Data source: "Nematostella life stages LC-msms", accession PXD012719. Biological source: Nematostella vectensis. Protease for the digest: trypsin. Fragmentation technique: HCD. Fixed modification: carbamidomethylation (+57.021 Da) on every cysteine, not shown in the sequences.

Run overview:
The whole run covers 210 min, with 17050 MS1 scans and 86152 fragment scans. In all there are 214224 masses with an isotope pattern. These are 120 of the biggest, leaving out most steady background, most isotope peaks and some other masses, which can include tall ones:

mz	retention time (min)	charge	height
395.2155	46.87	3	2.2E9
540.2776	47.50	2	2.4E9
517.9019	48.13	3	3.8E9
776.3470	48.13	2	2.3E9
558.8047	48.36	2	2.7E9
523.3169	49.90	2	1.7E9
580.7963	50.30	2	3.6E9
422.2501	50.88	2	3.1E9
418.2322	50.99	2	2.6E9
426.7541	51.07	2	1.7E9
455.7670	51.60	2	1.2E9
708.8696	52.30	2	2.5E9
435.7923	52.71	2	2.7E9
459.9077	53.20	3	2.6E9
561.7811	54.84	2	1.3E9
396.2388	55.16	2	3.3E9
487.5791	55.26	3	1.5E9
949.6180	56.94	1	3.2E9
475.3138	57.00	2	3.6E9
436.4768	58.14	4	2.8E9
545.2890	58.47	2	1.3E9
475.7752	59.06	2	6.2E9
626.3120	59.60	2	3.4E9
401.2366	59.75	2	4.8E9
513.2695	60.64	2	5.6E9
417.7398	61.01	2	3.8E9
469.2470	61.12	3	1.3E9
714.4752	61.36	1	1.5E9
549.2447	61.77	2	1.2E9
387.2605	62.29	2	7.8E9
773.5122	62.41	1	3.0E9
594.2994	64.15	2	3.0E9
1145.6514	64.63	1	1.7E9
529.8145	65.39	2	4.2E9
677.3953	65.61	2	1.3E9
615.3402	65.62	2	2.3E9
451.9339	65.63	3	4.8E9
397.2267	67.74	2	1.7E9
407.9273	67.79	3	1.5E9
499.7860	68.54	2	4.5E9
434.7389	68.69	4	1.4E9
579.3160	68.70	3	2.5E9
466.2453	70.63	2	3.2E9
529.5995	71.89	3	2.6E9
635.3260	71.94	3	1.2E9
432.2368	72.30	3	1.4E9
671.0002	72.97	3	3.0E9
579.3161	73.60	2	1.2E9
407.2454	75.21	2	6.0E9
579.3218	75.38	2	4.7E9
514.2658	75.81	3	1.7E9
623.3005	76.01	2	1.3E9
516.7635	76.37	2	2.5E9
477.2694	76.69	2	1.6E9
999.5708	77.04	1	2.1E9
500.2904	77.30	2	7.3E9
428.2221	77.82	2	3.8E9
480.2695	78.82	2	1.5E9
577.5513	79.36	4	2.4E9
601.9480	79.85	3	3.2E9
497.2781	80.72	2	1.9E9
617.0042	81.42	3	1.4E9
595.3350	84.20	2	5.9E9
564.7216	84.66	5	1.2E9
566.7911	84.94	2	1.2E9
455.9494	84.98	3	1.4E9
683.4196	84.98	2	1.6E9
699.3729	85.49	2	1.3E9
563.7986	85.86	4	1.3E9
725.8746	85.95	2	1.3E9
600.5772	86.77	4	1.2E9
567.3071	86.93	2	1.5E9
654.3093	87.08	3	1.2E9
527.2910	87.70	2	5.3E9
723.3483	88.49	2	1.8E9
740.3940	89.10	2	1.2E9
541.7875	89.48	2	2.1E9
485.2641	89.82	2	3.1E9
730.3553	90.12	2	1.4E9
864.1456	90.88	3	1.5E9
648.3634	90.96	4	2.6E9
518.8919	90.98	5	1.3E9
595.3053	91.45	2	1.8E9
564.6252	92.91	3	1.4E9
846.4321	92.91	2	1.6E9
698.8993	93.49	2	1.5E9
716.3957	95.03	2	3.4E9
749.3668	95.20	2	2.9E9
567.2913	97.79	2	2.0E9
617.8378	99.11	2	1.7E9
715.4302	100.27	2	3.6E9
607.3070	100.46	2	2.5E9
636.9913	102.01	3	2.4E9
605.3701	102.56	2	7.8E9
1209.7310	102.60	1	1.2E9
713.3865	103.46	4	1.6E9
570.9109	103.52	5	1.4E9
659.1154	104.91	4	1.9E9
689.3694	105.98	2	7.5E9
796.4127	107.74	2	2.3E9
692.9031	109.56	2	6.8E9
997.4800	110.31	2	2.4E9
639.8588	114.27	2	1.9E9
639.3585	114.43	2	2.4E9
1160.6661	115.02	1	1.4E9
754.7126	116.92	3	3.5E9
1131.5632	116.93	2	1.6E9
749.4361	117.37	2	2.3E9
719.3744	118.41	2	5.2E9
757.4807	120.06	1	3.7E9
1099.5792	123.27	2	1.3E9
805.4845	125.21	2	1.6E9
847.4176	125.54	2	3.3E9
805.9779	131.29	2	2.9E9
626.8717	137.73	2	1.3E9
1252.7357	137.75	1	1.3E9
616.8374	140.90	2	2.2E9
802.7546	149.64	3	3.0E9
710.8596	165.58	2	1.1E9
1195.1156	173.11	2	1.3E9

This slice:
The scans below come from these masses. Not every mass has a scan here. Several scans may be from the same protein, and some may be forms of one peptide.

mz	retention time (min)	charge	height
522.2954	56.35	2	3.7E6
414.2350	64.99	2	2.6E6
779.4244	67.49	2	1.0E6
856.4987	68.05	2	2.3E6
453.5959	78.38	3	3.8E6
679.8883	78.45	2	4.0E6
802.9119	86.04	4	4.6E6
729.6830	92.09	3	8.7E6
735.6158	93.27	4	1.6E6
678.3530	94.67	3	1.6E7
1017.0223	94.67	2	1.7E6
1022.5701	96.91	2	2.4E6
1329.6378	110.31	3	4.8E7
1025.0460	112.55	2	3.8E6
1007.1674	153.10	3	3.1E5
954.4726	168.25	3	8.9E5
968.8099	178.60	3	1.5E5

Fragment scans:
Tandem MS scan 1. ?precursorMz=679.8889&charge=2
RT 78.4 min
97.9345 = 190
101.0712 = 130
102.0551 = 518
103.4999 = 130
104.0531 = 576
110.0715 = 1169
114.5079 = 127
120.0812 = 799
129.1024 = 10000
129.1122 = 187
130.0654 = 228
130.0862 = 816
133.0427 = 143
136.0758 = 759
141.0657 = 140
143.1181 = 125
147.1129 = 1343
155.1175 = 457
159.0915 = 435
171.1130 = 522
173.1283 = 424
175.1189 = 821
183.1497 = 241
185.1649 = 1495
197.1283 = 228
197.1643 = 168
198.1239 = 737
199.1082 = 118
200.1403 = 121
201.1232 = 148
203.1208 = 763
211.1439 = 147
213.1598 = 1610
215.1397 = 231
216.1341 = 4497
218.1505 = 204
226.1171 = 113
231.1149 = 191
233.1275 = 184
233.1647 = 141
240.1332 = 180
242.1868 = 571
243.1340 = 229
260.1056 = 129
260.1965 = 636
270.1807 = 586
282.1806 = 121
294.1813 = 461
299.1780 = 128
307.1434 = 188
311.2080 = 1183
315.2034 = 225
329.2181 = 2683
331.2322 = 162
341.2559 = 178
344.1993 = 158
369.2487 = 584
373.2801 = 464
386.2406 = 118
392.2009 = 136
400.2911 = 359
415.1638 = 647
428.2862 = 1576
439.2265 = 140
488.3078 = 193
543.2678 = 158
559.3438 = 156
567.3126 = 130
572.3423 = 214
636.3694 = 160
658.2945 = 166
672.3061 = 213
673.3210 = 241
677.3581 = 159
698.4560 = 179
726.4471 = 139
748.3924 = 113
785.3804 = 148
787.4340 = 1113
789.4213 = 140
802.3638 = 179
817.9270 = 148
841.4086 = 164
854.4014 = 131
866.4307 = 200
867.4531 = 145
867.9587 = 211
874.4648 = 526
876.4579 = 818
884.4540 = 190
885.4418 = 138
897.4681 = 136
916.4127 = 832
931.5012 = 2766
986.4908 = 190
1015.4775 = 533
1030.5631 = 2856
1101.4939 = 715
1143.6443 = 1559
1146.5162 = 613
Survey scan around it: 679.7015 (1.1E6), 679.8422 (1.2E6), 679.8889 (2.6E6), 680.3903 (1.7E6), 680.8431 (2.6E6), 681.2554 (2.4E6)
Identified fragments:
mz,ion
147.1129,y1
260.1965,y2
373.2801,y3
488.3078,y4
559.3438,y5
787.4340,y7
874.4648,y8
1030.5631,y10
1143.6443,y11
636.3694,y12++
216.1341,b2
329.2181,b3
428.2862,b4
572.3423,b6
986.4908,b10
129.1024,y1-H2O
130.0862,y1-NH3
242.1868,y2-H2O
198.1239,b2-H2O
199.1082,b2-NH3
311.2080,b3-H2O
400.2911,a4
185.1649,int(IV-CO)
213.1598,int(IV)
270.1807,int(IVG)
341.2559,int(KIV)
415.1638,int(PMAD)
104.0531,imm. M
Candidate: SKIVGSPMADLLK
Confidence in the match: 0.99
Other contenders: none found
Source protein: C-1-tetrahydrofolate synthase, cytoplasmic (NEMVEDRAFT_v1g158170, A7RG51)

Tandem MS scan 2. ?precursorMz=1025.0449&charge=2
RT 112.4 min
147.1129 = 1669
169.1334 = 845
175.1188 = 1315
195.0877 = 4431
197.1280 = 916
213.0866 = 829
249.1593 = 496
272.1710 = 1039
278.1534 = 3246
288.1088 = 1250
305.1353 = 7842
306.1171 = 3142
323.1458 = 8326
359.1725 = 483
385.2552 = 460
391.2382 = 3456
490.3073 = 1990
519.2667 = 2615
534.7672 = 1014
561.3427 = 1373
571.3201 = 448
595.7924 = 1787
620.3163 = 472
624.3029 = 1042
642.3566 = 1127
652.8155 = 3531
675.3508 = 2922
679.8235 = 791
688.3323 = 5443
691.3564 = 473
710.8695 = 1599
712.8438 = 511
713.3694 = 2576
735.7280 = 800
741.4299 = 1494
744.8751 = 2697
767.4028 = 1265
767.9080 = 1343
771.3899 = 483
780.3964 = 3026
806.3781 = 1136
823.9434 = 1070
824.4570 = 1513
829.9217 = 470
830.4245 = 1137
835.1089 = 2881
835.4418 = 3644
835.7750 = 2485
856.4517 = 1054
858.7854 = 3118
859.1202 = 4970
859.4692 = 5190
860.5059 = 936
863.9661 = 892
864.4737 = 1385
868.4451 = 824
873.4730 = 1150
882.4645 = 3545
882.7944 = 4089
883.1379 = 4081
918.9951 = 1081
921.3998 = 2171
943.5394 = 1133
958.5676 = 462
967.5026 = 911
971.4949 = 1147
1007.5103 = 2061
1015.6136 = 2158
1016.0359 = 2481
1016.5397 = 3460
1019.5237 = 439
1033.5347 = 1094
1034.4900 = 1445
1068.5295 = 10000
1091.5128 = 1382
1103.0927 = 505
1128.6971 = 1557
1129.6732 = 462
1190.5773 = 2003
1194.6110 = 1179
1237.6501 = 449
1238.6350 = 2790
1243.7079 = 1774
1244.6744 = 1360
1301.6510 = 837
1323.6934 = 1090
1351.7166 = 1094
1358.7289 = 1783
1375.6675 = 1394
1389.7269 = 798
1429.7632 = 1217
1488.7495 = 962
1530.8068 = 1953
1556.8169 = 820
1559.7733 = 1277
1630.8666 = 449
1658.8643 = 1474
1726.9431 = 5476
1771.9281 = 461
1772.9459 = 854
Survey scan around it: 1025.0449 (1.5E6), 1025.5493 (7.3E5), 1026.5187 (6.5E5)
Identified fragments:
mz,ion
147.1129,y1
278.1534,y2
391.2382,y3
490.3073,y4
561.3427,y5
958.5676,y10
1128.6971,y12
1243.7079,y13
1358.7289,y14
1429.7632,y15
1530.8068,y16
1726.9431,y18
863.9661,y18++
195.0877,b2
323.1458,b3
519.2667,b5
620.3163,b6
691.3564,b7
806.3781,b8
921.3998,b9
1034.4900,b10
1091.5128,b11
1190.5773,b12
595.7924,b12++
624.3029,b13++
652.8155,b14++
1375.6675,b15
688.3323,b15++
1488.7495,b16
744.8751,b16++
1559.7733,b17
780.3964,b17++
1658.8643,b18
829.9217,b18++
1771.9281,b19
918.9951,y19-H2O++
305.1353,b3-H2O
306.1171,b3-NH3
679.8235,b15-NH3++
771.3899,b17-H2O++
1016.0359,prec-H2O++
1016.5397,prec-NH3++
169.1334,int(PV-CO)
197.1280,int(PV)
864.4737,y18++ isotope
1772.9459,b19 isotope
Candidate: HGQPVTADDLGVGGALAVLMK
Confidence in the match: 0.99
Other contenders: none found
Source protein: C-1-tetrahydrofolate synthase, cytoplasmic (NEMVEDRAFT_v1g158170, A7RG51)

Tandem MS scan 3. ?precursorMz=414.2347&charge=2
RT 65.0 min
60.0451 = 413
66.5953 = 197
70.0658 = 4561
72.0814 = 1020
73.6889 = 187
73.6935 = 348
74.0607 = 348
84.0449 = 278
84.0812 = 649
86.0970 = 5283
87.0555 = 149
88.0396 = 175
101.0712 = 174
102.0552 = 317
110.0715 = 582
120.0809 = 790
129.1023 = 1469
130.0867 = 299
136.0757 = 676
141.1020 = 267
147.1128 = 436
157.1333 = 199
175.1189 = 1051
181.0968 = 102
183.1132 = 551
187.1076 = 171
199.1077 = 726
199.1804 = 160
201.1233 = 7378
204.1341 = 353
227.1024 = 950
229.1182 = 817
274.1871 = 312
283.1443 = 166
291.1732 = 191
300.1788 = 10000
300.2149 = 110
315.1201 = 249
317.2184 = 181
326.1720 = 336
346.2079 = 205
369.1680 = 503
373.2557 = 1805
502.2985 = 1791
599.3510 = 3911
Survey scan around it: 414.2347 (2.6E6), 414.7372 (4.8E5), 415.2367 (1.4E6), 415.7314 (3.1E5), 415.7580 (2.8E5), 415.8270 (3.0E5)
Identified fragments:
mz,ion
175.1189,y1
274.1871,y2
373.2557,y3
502.2985,y4
599.3510,y5
300.1788,y5++
229.1182,b2
326.1720,b3
291.1732,y5-H2O++
88.0396,a1
201.1233,a2
199.1077,int(PE-CO)
227.1024,int(PE)
70.0658,imm. P
72.0814,imm. V
84.0449,imm. E-H2O
86.0970,imm. L/I
102.0552,imm. E
Candidate: DLPEVVR
Confidence in the match: 0.95
Other contenders: none found
Source protein: C-1-tetrahydrofolate synthase, cytoplasmic (NEMVEDRAFT_v1g158170, A7RG51)

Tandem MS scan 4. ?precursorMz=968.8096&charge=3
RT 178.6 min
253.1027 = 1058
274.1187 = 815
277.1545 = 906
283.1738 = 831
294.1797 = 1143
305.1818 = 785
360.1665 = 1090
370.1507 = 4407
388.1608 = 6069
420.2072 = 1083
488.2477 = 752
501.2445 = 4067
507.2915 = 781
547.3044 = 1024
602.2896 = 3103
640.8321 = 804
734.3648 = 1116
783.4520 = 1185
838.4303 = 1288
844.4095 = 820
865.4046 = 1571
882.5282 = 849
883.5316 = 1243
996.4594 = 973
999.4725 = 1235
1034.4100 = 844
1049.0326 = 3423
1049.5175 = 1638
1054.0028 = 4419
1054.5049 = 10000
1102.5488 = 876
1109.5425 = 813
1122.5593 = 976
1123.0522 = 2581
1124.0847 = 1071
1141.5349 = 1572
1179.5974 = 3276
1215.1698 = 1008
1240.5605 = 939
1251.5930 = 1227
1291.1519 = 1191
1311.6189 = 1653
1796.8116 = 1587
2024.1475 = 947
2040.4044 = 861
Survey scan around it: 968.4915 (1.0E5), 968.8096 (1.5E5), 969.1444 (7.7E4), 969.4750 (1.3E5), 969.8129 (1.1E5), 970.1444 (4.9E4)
Identified fragments:
mz,ion
305.1818,y3
420.2072,y4
734.3648,y7
865.4046,y8
996.4594,y9
1109.5425,y10
1240.5605,y11
1311.6189,y12
1796.8116,y17
1054.0028,y21++
388.1608,b3
501.2445,b4
602.2896,b5
370.1507,b3-H2O
360.1665,a3
274.1187,int(SW)
294.1797,int(PVP)
488.2477,int(SWIT)
507.2915,int(PVPGGV)
1054.5049,y21++ isotope
Candidate: [Carbamyl]-ASWITPVPGGVGPMTVAMLMMNTVDSAK
Confidence in the match: 0.40
Other contenders: none found
Source protein: C-1-tetrahydrofolate synthase, cytoplasmic (NEMVEDRAFT_v1g158170, A7RG51), if the peptide is right

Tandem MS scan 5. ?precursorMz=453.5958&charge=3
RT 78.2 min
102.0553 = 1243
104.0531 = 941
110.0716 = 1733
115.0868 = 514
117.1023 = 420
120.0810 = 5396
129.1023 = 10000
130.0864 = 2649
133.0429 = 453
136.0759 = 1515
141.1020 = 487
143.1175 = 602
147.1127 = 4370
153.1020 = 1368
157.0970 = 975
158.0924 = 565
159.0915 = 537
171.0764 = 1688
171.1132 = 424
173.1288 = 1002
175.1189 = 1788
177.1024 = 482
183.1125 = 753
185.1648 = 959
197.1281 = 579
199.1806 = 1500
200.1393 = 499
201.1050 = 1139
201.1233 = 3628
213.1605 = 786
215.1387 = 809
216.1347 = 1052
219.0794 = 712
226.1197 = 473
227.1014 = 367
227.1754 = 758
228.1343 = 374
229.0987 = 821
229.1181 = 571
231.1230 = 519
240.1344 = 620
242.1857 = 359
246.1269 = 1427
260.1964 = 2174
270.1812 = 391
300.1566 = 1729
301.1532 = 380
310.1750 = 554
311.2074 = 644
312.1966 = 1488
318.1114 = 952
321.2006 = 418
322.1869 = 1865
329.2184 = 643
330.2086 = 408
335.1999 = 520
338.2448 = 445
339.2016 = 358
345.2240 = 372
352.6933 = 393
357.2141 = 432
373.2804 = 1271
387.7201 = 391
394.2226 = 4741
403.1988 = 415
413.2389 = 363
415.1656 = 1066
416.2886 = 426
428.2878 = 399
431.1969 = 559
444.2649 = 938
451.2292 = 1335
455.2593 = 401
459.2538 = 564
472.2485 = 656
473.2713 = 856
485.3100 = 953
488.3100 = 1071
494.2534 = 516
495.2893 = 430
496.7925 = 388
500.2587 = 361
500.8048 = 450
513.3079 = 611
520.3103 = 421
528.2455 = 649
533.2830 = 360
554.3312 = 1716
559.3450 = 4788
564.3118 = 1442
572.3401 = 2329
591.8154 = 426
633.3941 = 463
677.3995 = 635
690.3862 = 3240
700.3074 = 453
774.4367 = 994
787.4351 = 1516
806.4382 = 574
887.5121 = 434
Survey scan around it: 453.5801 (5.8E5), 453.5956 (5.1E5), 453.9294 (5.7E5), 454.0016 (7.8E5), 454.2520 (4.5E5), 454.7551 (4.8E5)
Same neutral mass as scan 1, in a different charge state and at about the same time. The peaks in common include scan 1's b4, b6, y1, y2, y3, y4, y5 and y7.
Identified fragments:
mz,ion
147.1127,y1
260.1964,y2
373.2804,y3
488.3100,y4
559.3450,y5
690.3862,y6
787.4351,y7
394.2226,y7++
216.1347,b2
329.2184,b3
428.2878,b4
485.3100,b5
572.3401,b6
335.1999,b7++
129.1023,y1-H2O
130.0864,y1-NH3
242.1857,y2-H2O
311.2074,b3-H2O
554.3312,b6-H2O
270.1812,int(IVG)
300.1566,int(ADL)
318.1114,int(MAD)
357.2141,int(IVGS)
413.2389,int(ADLL)
415.1656,int(PMAD)
431.1969,int(MADL)
528.2455,int(PMADL)
104.0531,imm. M
Candidate: SKIVGSPMADLLK
Confidence in the match: 0.99
Other contenders: none found
Source protein: C-1-tetrahydrofolate synthase, cytoplasmic (NEMVEDRAFT_v1g158170, A7RG51)

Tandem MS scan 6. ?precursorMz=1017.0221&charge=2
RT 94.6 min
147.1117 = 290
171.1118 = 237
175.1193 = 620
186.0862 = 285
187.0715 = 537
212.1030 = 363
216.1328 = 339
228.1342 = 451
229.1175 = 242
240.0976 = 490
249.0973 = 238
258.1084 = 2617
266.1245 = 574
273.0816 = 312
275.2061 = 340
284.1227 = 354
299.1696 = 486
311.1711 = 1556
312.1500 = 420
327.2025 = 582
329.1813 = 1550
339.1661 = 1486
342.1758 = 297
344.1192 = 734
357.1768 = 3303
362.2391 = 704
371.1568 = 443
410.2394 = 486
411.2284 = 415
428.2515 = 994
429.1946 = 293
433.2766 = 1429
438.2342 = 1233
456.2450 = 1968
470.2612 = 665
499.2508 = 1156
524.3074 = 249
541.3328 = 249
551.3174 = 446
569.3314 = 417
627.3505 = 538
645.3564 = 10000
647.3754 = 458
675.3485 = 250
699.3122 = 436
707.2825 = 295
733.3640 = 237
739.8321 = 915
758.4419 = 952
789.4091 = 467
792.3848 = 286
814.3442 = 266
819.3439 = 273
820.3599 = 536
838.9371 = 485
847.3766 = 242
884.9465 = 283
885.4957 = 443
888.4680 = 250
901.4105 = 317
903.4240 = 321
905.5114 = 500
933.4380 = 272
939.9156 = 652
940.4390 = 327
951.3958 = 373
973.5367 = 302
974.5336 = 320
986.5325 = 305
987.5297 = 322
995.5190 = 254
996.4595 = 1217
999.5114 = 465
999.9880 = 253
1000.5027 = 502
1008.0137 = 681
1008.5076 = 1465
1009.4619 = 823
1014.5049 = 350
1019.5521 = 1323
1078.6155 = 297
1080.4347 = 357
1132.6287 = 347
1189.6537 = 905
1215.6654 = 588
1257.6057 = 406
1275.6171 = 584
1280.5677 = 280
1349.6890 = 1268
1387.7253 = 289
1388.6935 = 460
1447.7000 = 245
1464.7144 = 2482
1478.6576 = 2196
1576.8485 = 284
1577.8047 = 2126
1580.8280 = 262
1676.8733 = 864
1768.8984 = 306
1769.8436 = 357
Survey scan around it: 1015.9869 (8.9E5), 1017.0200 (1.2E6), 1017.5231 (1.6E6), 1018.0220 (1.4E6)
Identified fragments:
mz,ion
147.1117,y1
275.2061,y2
362.2391,y3
433.2766,y4
645.3564,y6
758.4419,y7
905.5114,y8
1019.5521,y9
1132.6287,y10
1189.6537,y11
1349.6890,y12
675.3485,y12++
1464.7144,y13
1577.8047,y14
789.4091,y14++
1676.8733,y15
838.9371,y15++
888.4680,y16++
187.0715,b2
258.1084,b3
357.1768,b4
456.2450,b5
569.3314,b6
901.4105,b9
1014.5049,b10
1275.6171,b12
1388.6935,b13
627.3505,y6-H2O
1447.7000,y13-NH3
240.0976,b3-H2O
339.1661,b4-H2O
438.2342,b5-H2O
551.3174,b6-H2O
1257.6057,b12-H2O
329.1813,a4
428.2515,a5
541.3328,a6
1008.0137,prec-H2O++
1008.5076,prec-NH3++
171.1118,int(AV)
216.1328,int(SK)
228.1342,int(IN)
229.1175,int(ID)
284.1227,int(PDA)
327.2025,int(GAVV)
371.1568,int(PDAS)
499.2508,int(PDASK)
Candidate: EGAVVIDCGINFIPDASKK
Confidence in the match: 0.99
Other contenders: none found
Source protein: C-1-tetrahydrofolate synthase, cytoplasmic (NEMVEDRAFT_v1g158170, A7RG51)

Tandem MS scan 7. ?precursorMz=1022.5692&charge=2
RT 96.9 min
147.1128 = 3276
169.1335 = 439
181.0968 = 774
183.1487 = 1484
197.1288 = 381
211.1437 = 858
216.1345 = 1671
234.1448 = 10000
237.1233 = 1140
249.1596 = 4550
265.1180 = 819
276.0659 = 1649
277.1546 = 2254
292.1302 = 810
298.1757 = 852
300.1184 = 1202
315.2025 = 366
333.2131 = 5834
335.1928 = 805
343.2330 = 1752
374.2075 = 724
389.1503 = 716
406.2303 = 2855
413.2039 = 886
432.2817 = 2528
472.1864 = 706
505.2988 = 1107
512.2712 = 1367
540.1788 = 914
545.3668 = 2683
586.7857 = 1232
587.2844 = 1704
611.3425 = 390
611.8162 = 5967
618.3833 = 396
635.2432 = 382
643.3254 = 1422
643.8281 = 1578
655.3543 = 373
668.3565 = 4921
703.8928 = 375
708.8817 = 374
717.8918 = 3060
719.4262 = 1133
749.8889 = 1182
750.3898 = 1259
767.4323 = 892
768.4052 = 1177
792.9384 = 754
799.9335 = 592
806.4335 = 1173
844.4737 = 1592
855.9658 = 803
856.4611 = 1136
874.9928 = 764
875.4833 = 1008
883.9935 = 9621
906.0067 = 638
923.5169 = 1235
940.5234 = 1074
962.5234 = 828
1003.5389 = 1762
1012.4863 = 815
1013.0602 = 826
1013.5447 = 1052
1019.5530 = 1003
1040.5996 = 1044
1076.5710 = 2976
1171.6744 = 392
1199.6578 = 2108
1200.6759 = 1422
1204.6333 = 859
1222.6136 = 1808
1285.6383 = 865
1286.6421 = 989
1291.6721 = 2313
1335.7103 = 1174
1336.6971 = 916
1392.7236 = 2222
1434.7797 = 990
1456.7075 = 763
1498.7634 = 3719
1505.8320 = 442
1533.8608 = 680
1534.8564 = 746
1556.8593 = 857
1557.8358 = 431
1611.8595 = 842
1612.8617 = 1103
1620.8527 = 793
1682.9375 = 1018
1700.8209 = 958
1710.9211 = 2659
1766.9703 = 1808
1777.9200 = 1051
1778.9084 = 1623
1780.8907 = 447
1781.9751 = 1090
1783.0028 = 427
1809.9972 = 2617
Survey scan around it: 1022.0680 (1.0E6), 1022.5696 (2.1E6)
Identified fragments:
mz,ion
147.1128,y1
234.1448,y2
333.2131,y3
432.2817,y4
545.3668,y5
844.4737,y8
1040.5996,y10
1556.8593,y14
1766.9703,y16
883.9935,y16++
277.1546,b2
374.2075,b3
1003.5389,b8
1199.6578,b10
1498.7634,b13
749.8889,b13++
1611.8595,b14
806.4335,b14++
1710.9211,b15
855.9658,b15++
1809.9972,b16
216.1345,y2-H2O
315.2025,y3-H2O
874.9928,y16-H2O++
875.4833,y16-NH3++
249.1596,a2
1682.9375,a15
1013.0602,prec-H2O++
1013.5447,prec-NH3++
169.1335,int(PV-CO)
183.1487,int(LP-CO)
197.1288,int(PV)
211.1437,int(LP)
298.1757,int(PLS)
300.1184,int(PSD)
413.2039,int(PSDI)
512.2712,int(PSDIV)
611.3425,int(PSDIVV)
750.3898,b13++ isotope
856.4611,b15++ isotope
1612.8617,b14 isotope
Candidate: YLPLSCLRPVPSDIVVSK via the M+1 peak
Confidence in the match: 0.99
Other contenders: none found
Source protein: C-1-tetrahydrofolate synthase, cytoplasmic (NEMVEDRAFT_v1g158170, A7RG51)

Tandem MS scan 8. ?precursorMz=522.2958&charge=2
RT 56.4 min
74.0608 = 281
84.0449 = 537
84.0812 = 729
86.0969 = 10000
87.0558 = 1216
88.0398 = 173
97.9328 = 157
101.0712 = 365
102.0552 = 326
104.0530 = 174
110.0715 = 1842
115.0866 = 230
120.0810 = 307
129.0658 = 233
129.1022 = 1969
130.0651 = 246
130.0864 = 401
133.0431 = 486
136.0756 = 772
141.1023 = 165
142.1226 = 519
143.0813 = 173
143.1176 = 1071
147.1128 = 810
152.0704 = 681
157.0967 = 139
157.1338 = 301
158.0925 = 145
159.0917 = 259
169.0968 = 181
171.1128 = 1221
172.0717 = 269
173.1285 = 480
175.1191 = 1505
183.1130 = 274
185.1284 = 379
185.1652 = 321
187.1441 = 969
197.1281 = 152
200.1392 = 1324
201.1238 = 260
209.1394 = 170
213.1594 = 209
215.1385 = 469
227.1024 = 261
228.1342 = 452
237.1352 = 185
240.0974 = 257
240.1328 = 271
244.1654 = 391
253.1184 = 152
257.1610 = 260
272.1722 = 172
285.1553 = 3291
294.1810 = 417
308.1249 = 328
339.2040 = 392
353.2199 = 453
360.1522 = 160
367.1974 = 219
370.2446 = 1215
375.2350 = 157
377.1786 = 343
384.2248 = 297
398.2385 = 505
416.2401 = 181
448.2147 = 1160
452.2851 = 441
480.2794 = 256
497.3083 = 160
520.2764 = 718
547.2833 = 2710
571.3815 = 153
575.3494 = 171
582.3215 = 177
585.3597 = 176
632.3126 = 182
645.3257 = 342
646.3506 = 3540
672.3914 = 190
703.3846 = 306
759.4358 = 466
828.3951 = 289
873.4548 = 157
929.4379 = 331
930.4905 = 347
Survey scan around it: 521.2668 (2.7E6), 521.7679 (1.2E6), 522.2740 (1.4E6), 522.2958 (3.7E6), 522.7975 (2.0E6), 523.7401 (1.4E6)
Identified fragments:
mz,ion
175.1191,y1
377.1786,y3
448.2147,y4
547.2833,y5
646.3506,y6
759.4358,y7
171.1128,b2
285.1553,b3
398.2385,b4
497.3083,b5
158.0925,y1-NH3
360.1522,y3-NH3
480.2794,b5-NH3
143.1176,a2
257.1610,a3
370.2446,a4
172.0717,int(GN)
185.1652,int(IV-CO)
200.1392,int(NI-CO)
213.1594,int(IV)
228.1342,int(NI)
384.2248,int(GNIV)
86.0969,imm. L/I
87.0558,imm. N
88.0398,imm. D
Candidate: LGNIVVASDR
Confidence in the match: 0.99
Other contenders: none found
Source protein: C-1-tetrahydrofolate synthase, cytoplasmic (NEMVEDRAFT_v1g158170, A7RG51)

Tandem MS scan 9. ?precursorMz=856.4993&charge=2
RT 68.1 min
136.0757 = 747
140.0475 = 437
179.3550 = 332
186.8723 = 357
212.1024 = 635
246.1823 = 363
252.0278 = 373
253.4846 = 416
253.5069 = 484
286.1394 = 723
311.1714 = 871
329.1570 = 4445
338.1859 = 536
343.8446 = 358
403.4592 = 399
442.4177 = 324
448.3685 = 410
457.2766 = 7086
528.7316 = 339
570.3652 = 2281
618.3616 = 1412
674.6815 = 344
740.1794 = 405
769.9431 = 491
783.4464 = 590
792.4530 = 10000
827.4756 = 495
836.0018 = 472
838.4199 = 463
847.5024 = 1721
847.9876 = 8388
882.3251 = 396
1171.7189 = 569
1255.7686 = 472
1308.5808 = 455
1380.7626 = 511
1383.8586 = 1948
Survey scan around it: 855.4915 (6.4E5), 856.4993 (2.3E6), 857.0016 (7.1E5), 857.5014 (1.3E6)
Identified fragments:
mz,ion
246.1823,y2
618.3616,y5
1383.8586,y13
329.1570,b3
783.4464,b15++
769.9431,y15-NH3++
847.5024,prec-H2O++
847.9876,prec-NH3++
286.1394,int(GDI)
Candidate: RGDIVVAGIGRPQFVK
Confidence in the match: 0.90
Other contenders: none found
Source protein: C-1-tetrahydrofolate synthase, cytoplasmic (NEMVEDRAFT_v1g158170, A7RG51)

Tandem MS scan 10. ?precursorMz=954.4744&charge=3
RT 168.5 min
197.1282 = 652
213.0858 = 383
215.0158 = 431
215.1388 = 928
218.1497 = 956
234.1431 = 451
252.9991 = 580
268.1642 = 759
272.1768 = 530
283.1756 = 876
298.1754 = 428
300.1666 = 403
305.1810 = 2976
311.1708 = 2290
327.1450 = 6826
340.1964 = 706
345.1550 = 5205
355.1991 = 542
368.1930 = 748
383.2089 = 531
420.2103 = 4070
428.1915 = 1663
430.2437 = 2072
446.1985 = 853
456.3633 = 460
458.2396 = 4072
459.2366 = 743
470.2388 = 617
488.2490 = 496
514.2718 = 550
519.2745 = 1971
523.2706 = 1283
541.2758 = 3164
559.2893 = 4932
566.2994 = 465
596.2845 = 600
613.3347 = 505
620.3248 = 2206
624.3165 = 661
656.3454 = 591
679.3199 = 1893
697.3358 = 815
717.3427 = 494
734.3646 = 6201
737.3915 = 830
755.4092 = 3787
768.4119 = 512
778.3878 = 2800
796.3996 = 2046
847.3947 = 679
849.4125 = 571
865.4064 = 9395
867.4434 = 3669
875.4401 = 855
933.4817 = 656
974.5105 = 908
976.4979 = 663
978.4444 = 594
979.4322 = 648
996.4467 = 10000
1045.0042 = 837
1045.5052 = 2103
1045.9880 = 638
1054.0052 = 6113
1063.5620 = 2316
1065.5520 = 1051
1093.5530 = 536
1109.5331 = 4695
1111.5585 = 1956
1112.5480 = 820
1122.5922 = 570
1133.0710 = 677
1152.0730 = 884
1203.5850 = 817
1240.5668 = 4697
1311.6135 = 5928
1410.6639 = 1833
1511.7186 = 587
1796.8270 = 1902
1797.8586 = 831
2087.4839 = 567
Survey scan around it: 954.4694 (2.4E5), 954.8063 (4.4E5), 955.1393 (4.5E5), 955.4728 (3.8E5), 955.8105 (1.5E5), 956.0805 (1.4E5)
Identified fragments:
mz,ion
218.1497,y2
305.1810,y3
420.2103,y4
519.2745,y5
620.3248,y6
734.3646,y7
865.4064,y8
996.4467,y9
1109.5331,y10
1240.5668,y11
1311.6135,y12
1410.6639,y13
1511.7186,y14
1796.8270,y17
1054.0052,y21++
1152.0730,y23++
345.1550,b3
458.2396,b4
559.2893,b5
656.3454,b6
755.4092,b7
1065.5520,b11
1122.5922,b12
717.3427,y7-NH3
847.3947,y8-H2O
978.4444,y9-H2O
979.4322,y9-NH3
697.3358,y13-NH3++
1045.0042,y21-H2O++
1045.5052,y21-NH3++
327.1450,b3-H2O
541.2758,b5-H2O
737.3915,b7-H2O
430.2437,a4
197.1282,int(PV)
215.1388,int(IT)
298.1754,int(TPV)
311.1708,int(VPGG)
368.1930,int(PGGVG)
488.2490,int(SWIT)
Candidate: ASWITPVPGGVGPMTVAMLMMNTVDSAK
Confidence in the match: 0.99
Other contenders: none found
Source protein: C-1-tetrahydrofolate synthase, cytoplasmic (NEMVEDRAFT_v1g158170, A7RG51)

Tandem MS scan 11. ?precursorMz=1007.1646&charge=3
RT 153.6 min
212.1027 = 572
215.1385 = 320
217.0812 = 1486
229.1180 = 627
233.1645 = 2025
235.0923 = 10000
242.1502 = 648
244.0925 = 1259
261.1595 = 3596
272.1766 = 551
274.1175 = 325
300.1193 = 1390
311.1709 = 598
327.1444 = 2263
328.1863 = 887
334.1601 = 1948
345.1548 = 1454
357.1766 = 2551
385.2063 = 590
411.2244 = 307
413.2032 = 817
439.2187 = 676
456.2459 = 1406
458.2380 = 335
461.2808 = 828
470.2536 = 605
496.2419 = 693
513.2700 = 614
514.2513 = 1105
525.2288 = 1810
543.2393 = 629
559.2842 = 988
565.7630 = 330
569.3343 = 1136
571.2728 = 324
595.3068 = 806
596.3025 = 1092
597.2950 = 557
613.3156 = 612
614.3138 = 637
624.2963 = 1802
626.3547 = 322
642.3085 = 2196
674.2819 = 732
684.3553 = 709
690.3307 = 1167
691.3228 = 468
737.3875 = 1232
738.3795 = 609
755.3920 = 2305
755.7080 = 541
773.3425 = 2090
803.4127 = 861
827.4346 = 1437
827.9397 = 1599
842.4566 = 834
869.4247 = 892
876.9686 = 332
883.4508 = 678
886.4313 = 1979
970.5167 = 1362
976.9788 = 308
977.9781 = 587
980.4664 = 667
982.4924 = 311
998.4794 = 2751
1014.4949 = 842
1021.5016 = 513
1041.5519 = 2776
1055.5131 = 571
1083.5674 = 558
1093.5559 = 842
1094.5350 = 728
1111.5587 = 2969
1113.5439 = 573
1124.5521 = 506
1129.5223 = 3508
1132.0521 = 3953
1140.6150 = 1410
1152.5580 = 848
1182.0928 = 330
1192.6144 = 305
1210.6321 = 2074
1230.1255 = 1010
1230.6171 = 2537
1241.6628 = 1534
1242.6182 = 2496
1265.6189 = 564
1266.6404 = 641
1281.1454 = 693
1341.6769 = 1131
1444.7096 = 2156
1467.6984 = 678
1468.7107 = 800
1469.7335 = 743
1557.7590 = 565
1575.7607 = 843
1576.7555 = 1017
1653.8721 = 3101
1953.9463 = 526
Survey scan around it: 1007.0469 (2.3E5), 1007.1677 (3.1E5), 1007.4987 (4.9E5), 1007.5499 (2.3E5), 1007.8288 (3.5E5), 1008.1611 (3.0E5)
Identified fragments:
mz,ion
461.2808,y4
1021.5016,y9
1152.5580,y10
1265.6189,y11
1467.6984,y13
976.9788,y18++
1132.0521,y22++
1230.1255,y24++
345.1548,b3
458.2380,b4
559.2842,b5
690.3307,y12-NH3++
327.1444,b3-H2O
737.3875,b7-H2O
1230.6171,y24++ isotope
1468.7107,y13 isotope
Candidate: ASWITPVPGGVGPMTVAMLMMNTVDSAKR via the M+2 peak
Confidence in the match: 0.90
Other contenders: none found
Source protein: C-1-tetrahydrofolate synthase, cytoplasmic (NEMVEDRAFT_v1g158170, A7RG51)

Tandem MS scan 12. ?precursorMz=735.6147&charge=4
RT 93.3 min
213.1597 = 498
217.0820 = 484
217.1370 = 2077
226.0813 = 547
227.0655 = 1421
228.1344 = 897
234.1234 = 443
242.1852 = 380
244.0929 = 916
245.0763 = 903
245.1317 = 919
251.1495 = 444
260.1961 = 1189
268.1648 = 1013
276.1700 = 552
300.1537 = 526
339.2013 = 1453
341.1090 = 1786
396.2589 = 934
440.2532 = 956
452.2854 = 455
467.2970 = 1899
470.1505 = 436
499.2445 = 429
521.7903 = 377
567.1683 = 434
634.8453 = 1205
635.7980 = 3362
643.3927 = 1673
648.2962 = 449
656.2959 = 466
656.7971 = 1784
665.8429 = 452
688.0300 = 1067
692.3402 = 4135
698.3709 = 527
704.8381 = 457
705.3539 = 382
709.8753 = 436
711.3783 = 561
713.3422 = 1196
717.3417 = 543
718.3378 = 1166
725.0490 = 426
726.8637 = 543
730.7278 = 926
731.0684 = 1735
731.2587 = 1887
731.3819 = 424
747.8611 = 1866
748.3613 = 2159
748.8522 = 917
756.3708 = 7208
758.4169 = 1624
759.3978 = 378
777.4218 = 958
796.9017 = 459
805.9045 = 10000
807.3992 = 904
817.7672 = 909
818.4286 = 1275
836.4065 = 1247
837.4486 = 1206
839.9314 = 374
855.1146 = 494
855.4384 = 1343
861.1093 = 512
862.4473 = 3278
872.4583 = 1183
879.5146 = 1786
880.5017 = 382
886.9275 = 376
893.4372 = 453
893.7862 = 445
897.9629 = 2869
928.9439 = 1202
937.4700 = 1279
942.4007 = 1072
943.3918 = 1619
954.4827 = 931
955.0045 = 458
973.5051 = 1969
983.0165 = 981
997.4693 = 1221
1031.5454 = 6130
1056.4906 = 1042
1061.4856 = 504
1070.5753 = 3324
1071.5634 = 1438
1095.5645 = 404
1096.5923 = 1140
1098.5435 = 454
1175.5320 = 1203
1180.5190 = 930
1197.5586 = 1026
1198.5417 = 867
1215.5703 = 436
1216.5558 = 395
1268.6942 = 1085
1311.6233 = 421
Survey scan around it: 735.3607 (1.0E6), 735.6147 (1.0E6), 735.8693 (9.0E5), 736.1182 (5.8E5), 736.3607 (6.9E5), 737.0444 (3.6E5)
Identified fragments:
mz,ion
260.1961,y2
698.3709,y6
1098.5435,y9
635.7980,y11++
692.3402,y12++
756.3708,y13++
805.9045,y14++
862.4473,y15++
897.9629,y16++
983.0165,y18++
1031.5454,y19++
688.0300,y19+++
730.7278,y20+++
817.7672,y22+++
245.0763,b2
1215.5703,b11
242.1852,y2-H2O
747.8611,y13-NH3++
796.9017,y14-H2O++
227.0655,b2-H2O
341.1090,b3-H2O
470.1505,b4-H2O
731.2587,b6-H2O
1197.5586,b11-H2O
1198.5417,b11-NH3
1311.6233,b12-NH3
705.3539,b13-H2O++
217.0820,a2
213.1597,int(IV)
226.0813,int(NE-H2O)
228.1344,int(VQ)
244.0929,int(NE)
268.1648,int(PGL)
276.1700,int(FK)
339.2013,int(PGLA)
396.2589,int(KPGL)
452.2854,int(PGLAI)
731.0684,y20+++ isotope
748.3613,y13-NH3++ isotope
Candidate: EDNENFKPGLAIVQIGDREDSTSYIK via the M+1 peak
Confidence in the match: 0.85
Other contenders: none found
Source protein: C-1-tetrahydrofolate synthase, cytoplasmic (NEMVEDRAFT_v1g158170, A7RG51)

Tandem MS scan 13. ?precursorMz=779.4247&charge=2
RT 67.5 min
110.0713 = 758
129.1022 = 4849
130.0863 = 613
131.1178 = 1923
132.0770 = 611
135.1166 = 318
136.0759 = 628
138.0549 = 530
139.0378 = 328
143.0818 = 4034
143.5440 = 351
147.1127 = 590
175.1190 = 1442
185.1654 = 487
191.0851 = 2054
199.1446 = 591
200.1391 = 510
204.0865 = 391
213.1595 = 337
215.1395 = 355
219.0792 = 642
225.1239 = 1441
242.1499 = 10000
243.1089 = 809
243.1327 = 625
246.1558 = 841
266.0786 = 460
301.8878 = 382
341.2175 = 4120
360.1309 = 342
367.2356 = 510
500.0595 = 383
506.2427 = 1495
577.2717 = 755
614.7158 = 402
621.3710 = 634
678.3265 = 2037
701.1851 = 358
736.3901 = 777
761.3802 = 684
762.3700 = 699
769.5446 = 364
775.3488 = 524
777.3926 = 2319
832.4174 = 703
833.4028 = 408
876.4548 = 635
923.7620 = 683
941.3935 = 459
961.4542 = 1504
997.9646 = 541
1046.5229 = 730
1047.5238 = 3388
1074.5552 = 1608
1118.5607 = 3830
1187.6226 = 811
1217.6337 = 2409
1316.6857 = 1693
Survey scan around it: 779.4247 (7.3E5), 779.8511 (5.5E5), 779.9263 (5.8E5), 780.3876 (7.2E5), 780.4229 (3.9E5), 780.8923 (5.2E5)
Identified fragments:
mz,ion
147.1127,y1
506.2427,y4
577.2717,y5
678.3265,y6
777.3926,y7
876.4548,y8
1047.5238,y10
1118.5607,y11
1217.6337,y12
1316.6857,y13
242.1499,b2
341.2175,b3
129.1022,y1-H2O
130.0863,y1-NH3
200.1391,y2-H2O
225.1239,b2-NH3
199.1446,int(VV)
243.1089,int(AGN)
360.1309,int(ACQ)
Candidate: LQVVAGNVVTACQAK
Confidence in the match: 0.99
Other contenders: none found
Source protein: Inosine-5'-monophosphate dehydrogenase (NEMVEDRAFT_v1g236271, A7REY1)

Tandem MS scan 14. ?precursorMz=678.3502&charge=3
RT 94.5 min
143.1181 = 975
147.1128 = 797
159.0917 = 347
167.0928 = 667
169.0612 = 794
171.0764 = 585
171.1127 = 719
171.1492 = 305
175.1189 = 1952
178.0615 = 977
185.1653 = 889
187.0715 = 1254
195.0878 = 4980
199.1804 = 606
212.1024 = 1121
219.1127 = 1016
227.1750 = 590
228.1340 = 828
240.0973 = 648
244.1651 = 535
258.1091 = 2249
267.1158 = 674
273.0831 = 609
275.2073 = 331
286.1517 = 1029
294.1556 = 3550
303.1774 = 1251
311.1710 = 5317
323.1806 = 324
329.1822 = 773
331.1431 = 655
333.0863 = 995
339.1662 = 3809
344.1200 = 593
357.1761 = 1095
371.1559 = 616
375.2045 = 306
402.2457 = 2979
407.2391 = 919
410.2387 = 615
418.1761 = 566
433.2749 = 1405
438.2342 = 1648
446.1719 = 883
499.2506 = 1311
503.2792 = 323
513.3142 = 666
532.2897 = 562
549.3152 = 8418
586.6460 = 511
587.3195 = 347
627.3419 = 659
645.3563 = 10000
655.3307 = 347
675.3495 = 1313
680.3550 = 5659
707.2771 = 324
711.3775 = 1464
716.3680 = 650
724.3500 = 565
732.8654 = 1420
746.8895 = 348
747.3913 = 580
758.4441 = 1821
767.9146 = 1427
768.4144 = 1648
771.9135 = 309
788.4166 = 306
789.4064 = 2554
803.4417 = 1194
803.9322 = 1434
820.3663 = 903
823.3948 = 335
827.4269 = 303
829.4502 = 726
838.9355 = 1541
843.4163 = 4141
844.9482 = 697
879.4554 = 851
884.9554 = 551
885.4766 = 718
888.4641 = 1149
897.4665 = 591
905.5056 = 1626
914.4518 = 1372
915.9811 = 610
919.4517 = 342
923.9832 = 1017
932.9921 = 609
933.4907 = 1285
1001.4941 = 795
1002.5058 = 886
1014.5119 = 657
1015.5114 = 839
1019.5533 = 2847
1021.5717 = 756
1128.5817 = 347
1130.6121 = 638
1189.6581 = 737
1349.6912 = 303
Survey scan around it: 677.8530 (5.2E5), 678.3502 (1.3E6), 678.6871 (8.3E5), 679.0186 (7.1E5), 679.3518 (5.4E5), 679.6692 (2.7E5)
Same neutral mass as scan 6, at another charge and at about the same time. The peaks in common include scan 6's y8, y9, y11, y12, y12++, y14++, y15++ and y16++.
Identified fragments:
mz,ion
147.1128,y1
275.2073,y2
433.2749,y4
645.3563,y6
323.1806,y6++
758.4441,y7
905.5056,y8
1019.5533,y9
1189.6581,y11
1349.6912,y12
675.3495,y12++
732.8654,y13++
789.4064,y14++
838.9355,y15++
888.4641,y16++
923.9832,y17++
187.0715,b2
258.1091,b3
357.1761,b4
627.3419,y6-H2O
724.3500,y13-NH3++
879.4554,y16-H2O++
169.0612,b2-H2O
240.0973,b3-H2O
339.1662,b4-H2O
438.2342,b5-H2O
329.1822,a4
228.1340,int(GAV)
331.1431,int(CGI)
333.0863,int(DCG)
371.1559,int(PDAS)
375.2045,int(INF)
446.1719,int(IDCG)
499.2506,int(PDASK)
Candidate: EGAVVIDCGINFIPDASKK
Confidence in the match: 0.99
Other contenders: none found
Source protein: C-1-tetrahydrofolate synthase, cytoplasmic (NEMVEDRAFT_v1g158170, A7RG51)

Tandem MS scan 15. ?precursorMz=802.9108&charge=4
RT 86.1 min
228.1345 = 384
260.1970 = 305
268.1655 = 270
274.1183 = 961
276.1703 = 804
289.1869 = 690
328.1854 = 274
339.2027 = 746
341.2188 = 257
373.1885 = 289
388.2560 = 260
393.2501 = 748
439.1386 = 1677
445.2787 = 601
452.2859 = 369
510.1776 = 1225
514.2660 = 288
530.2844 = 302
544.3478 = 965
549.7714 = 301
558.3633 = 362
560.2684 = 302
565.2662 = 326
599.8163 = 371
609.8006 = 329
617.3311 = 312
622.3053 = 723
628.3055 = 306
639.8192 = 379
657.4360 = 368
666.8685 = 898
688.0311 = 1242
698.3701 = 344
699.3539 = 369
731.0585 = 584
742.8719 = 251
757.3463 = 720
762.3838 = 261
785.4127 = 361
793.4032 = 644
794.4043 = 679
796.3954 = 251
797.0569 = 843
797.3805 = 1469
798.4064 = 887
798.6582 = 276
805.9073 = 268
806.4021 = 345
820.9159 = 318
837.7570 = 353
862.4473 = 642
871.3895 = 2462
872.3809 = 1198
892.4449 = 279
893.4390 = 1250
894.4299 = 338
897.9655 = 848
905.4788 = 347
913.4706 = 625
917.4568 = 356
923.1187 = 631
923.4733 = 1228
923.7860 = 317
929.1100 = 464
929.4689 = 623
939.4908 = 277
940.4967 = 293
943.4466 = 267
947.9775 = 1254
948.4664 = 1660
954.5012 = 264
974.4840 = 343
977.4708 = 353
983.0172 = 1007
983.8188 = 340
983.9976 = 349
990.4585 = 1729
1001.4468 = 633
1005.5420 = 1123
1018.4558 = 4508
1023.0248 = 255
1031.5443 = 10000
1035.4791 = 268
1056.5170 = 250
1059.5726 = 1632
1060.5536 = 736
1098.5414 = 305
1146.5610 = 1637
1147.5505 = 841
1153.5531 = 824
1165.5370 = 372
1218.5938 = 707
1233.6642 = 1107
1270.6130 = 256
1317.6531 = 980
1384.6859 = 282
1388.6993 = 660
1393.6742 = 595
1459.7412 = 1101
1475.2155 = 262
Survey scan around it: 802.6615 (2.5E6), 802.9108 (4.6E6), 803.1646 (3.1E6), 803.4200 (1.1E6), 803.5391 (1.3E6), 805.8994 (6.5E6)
Identified fragments:
mz,ion
260.1970,y2
698.3701,y6
1098.5414,y9
549.7714,y9++
805.9073,y14++
862.4473,y15++
897.9655,y16++
954.5012,y17++
983.0172,y18++
1031.5443,y19++
688.0311,y19+++
514.2660,b4
628.3055,b5
757.3463,b6
871.3895,b7
1018.4558,b8
1146.5610,b9
622.3053,b10++
742.8719,b13++
1023.0248,y19-NH3++
565.2662,b9-NH3++
1384.6859,b25-NH3++
990.4585,a8
798.4064,prec-NH3++++
228.1345,int(VQ)
268.1655,int(PGL)
276.1703,int(FK)
339.2027,int(PGLA)
341.2188,int(IVQ)
452.2859,int(PGLAI)
798.6582,prec-NH3++++ isotope
806.4021,y14++ isotope
Candidate: IREDNENFKPGLAIVQIGDREDSTSYIK via the M+1 peak
Confidence in the match: 0.99
Other contenders: none found
Source protein: C-1-tetrahydrofolate synthase, cytoplasmic (NEMVEDRAFT_v1g158170, A7RG51)

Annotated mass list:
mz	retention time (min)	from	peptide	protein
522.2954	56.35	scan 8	LGNIVVASDR	C-1-tetrahydrofolate synthase, cytoplasmic (A7RG51)
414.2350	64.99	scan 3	DLPEVVR	C-1-tetrahydrofolate synthase, cytoplasmic (A7RG51)
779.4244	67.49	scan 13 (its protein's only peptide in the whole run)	LQVVAGNVVTACQAK	Inosine-5'-monophosphate dehydrogenase (A7REY1) (rests on one peptide)
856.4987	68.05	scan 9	RGDIVVAGIGRPQFVK	C-1-tetrahydrofolate synthase, cytoplasmic (A7RG51)
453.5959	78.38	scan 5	SKIVGSPMADLLK	C-1-tetrahydrofolate synthase, cytoplasmic (A7RG51)
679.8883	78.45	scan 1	SKIVGSPMADLLK	C-1-tetrahydrofolate synthase, cytoplasmic (A7RG51)
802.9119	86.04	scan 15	IREDNENFKPGLAIVQIGDREDSTSYIK via the M+1 peak	C-1-tetrahydrofolate synthase, cytoplasmic (A7RG51)
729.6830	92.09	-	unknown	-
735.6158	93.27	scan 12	EDNENFKPGLAIVQIGDREDSTSYIK via the M+1 peak	C-1-tetrahydrofolate synthase, cytoplasmic (A7RG51)
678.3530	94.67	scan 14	EGAVVIDCGINFIPDASKK	C-1-tetrahydrofolate synthase, cytoplasmic (A7RG51)
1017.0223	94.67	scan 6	EGAVVIDCGINFIPDASKK	C-1-tetrahydrofolate synthase, cytoplasmic (A7RG51)
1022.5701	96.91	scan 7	YLPLSCLRPVPSDIVVSK via the M+1 peak	C-1-tetrahydrofolate synthase, cytoplasmic (A7RG51)
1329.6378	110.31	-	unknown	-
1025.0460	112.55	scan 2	HGQPVTADDLGVGGALAVLMK	C-1-tetrahydrofolate synthase, cytoplasmic (A7RG51)
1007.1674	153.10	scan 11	ASWITPVPGGVGPMTVAMLMMNTVDSAKR via the M+2 peak	C-1-tetrahydrofolate synthase, cytoplasmic (A7RG51)
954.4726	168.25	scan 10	ASWITPVPGGVGPMTVAMLMMNTVDSAK	C-1-tetrahydrofolate synthase, cytoplasmic (A7RG51)
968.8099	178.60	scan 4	[Carbamyl]-ASWITPVPGGVGPMTVAMLMMNTVDSAK (only a guess)	C-1-tetrahydrofolate synthase, cytoplasmic (A7RG51), if the peptide is right

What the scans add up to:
- Scans 1, 2, 3, 5, 6, 7, 8, 9, 10, 11, 12, 14 and 15: 11 peptides of C-1-tetrahydrofolate synthase, cytoplasmic (NEMVEDRAFT_v1g158170, A7RG51). These scans cover residues 28-55, 175-187, 202-224, 230-248, 266-294, 308-325 and 587-617 of its 937 residues. Scan 4 may belong here too.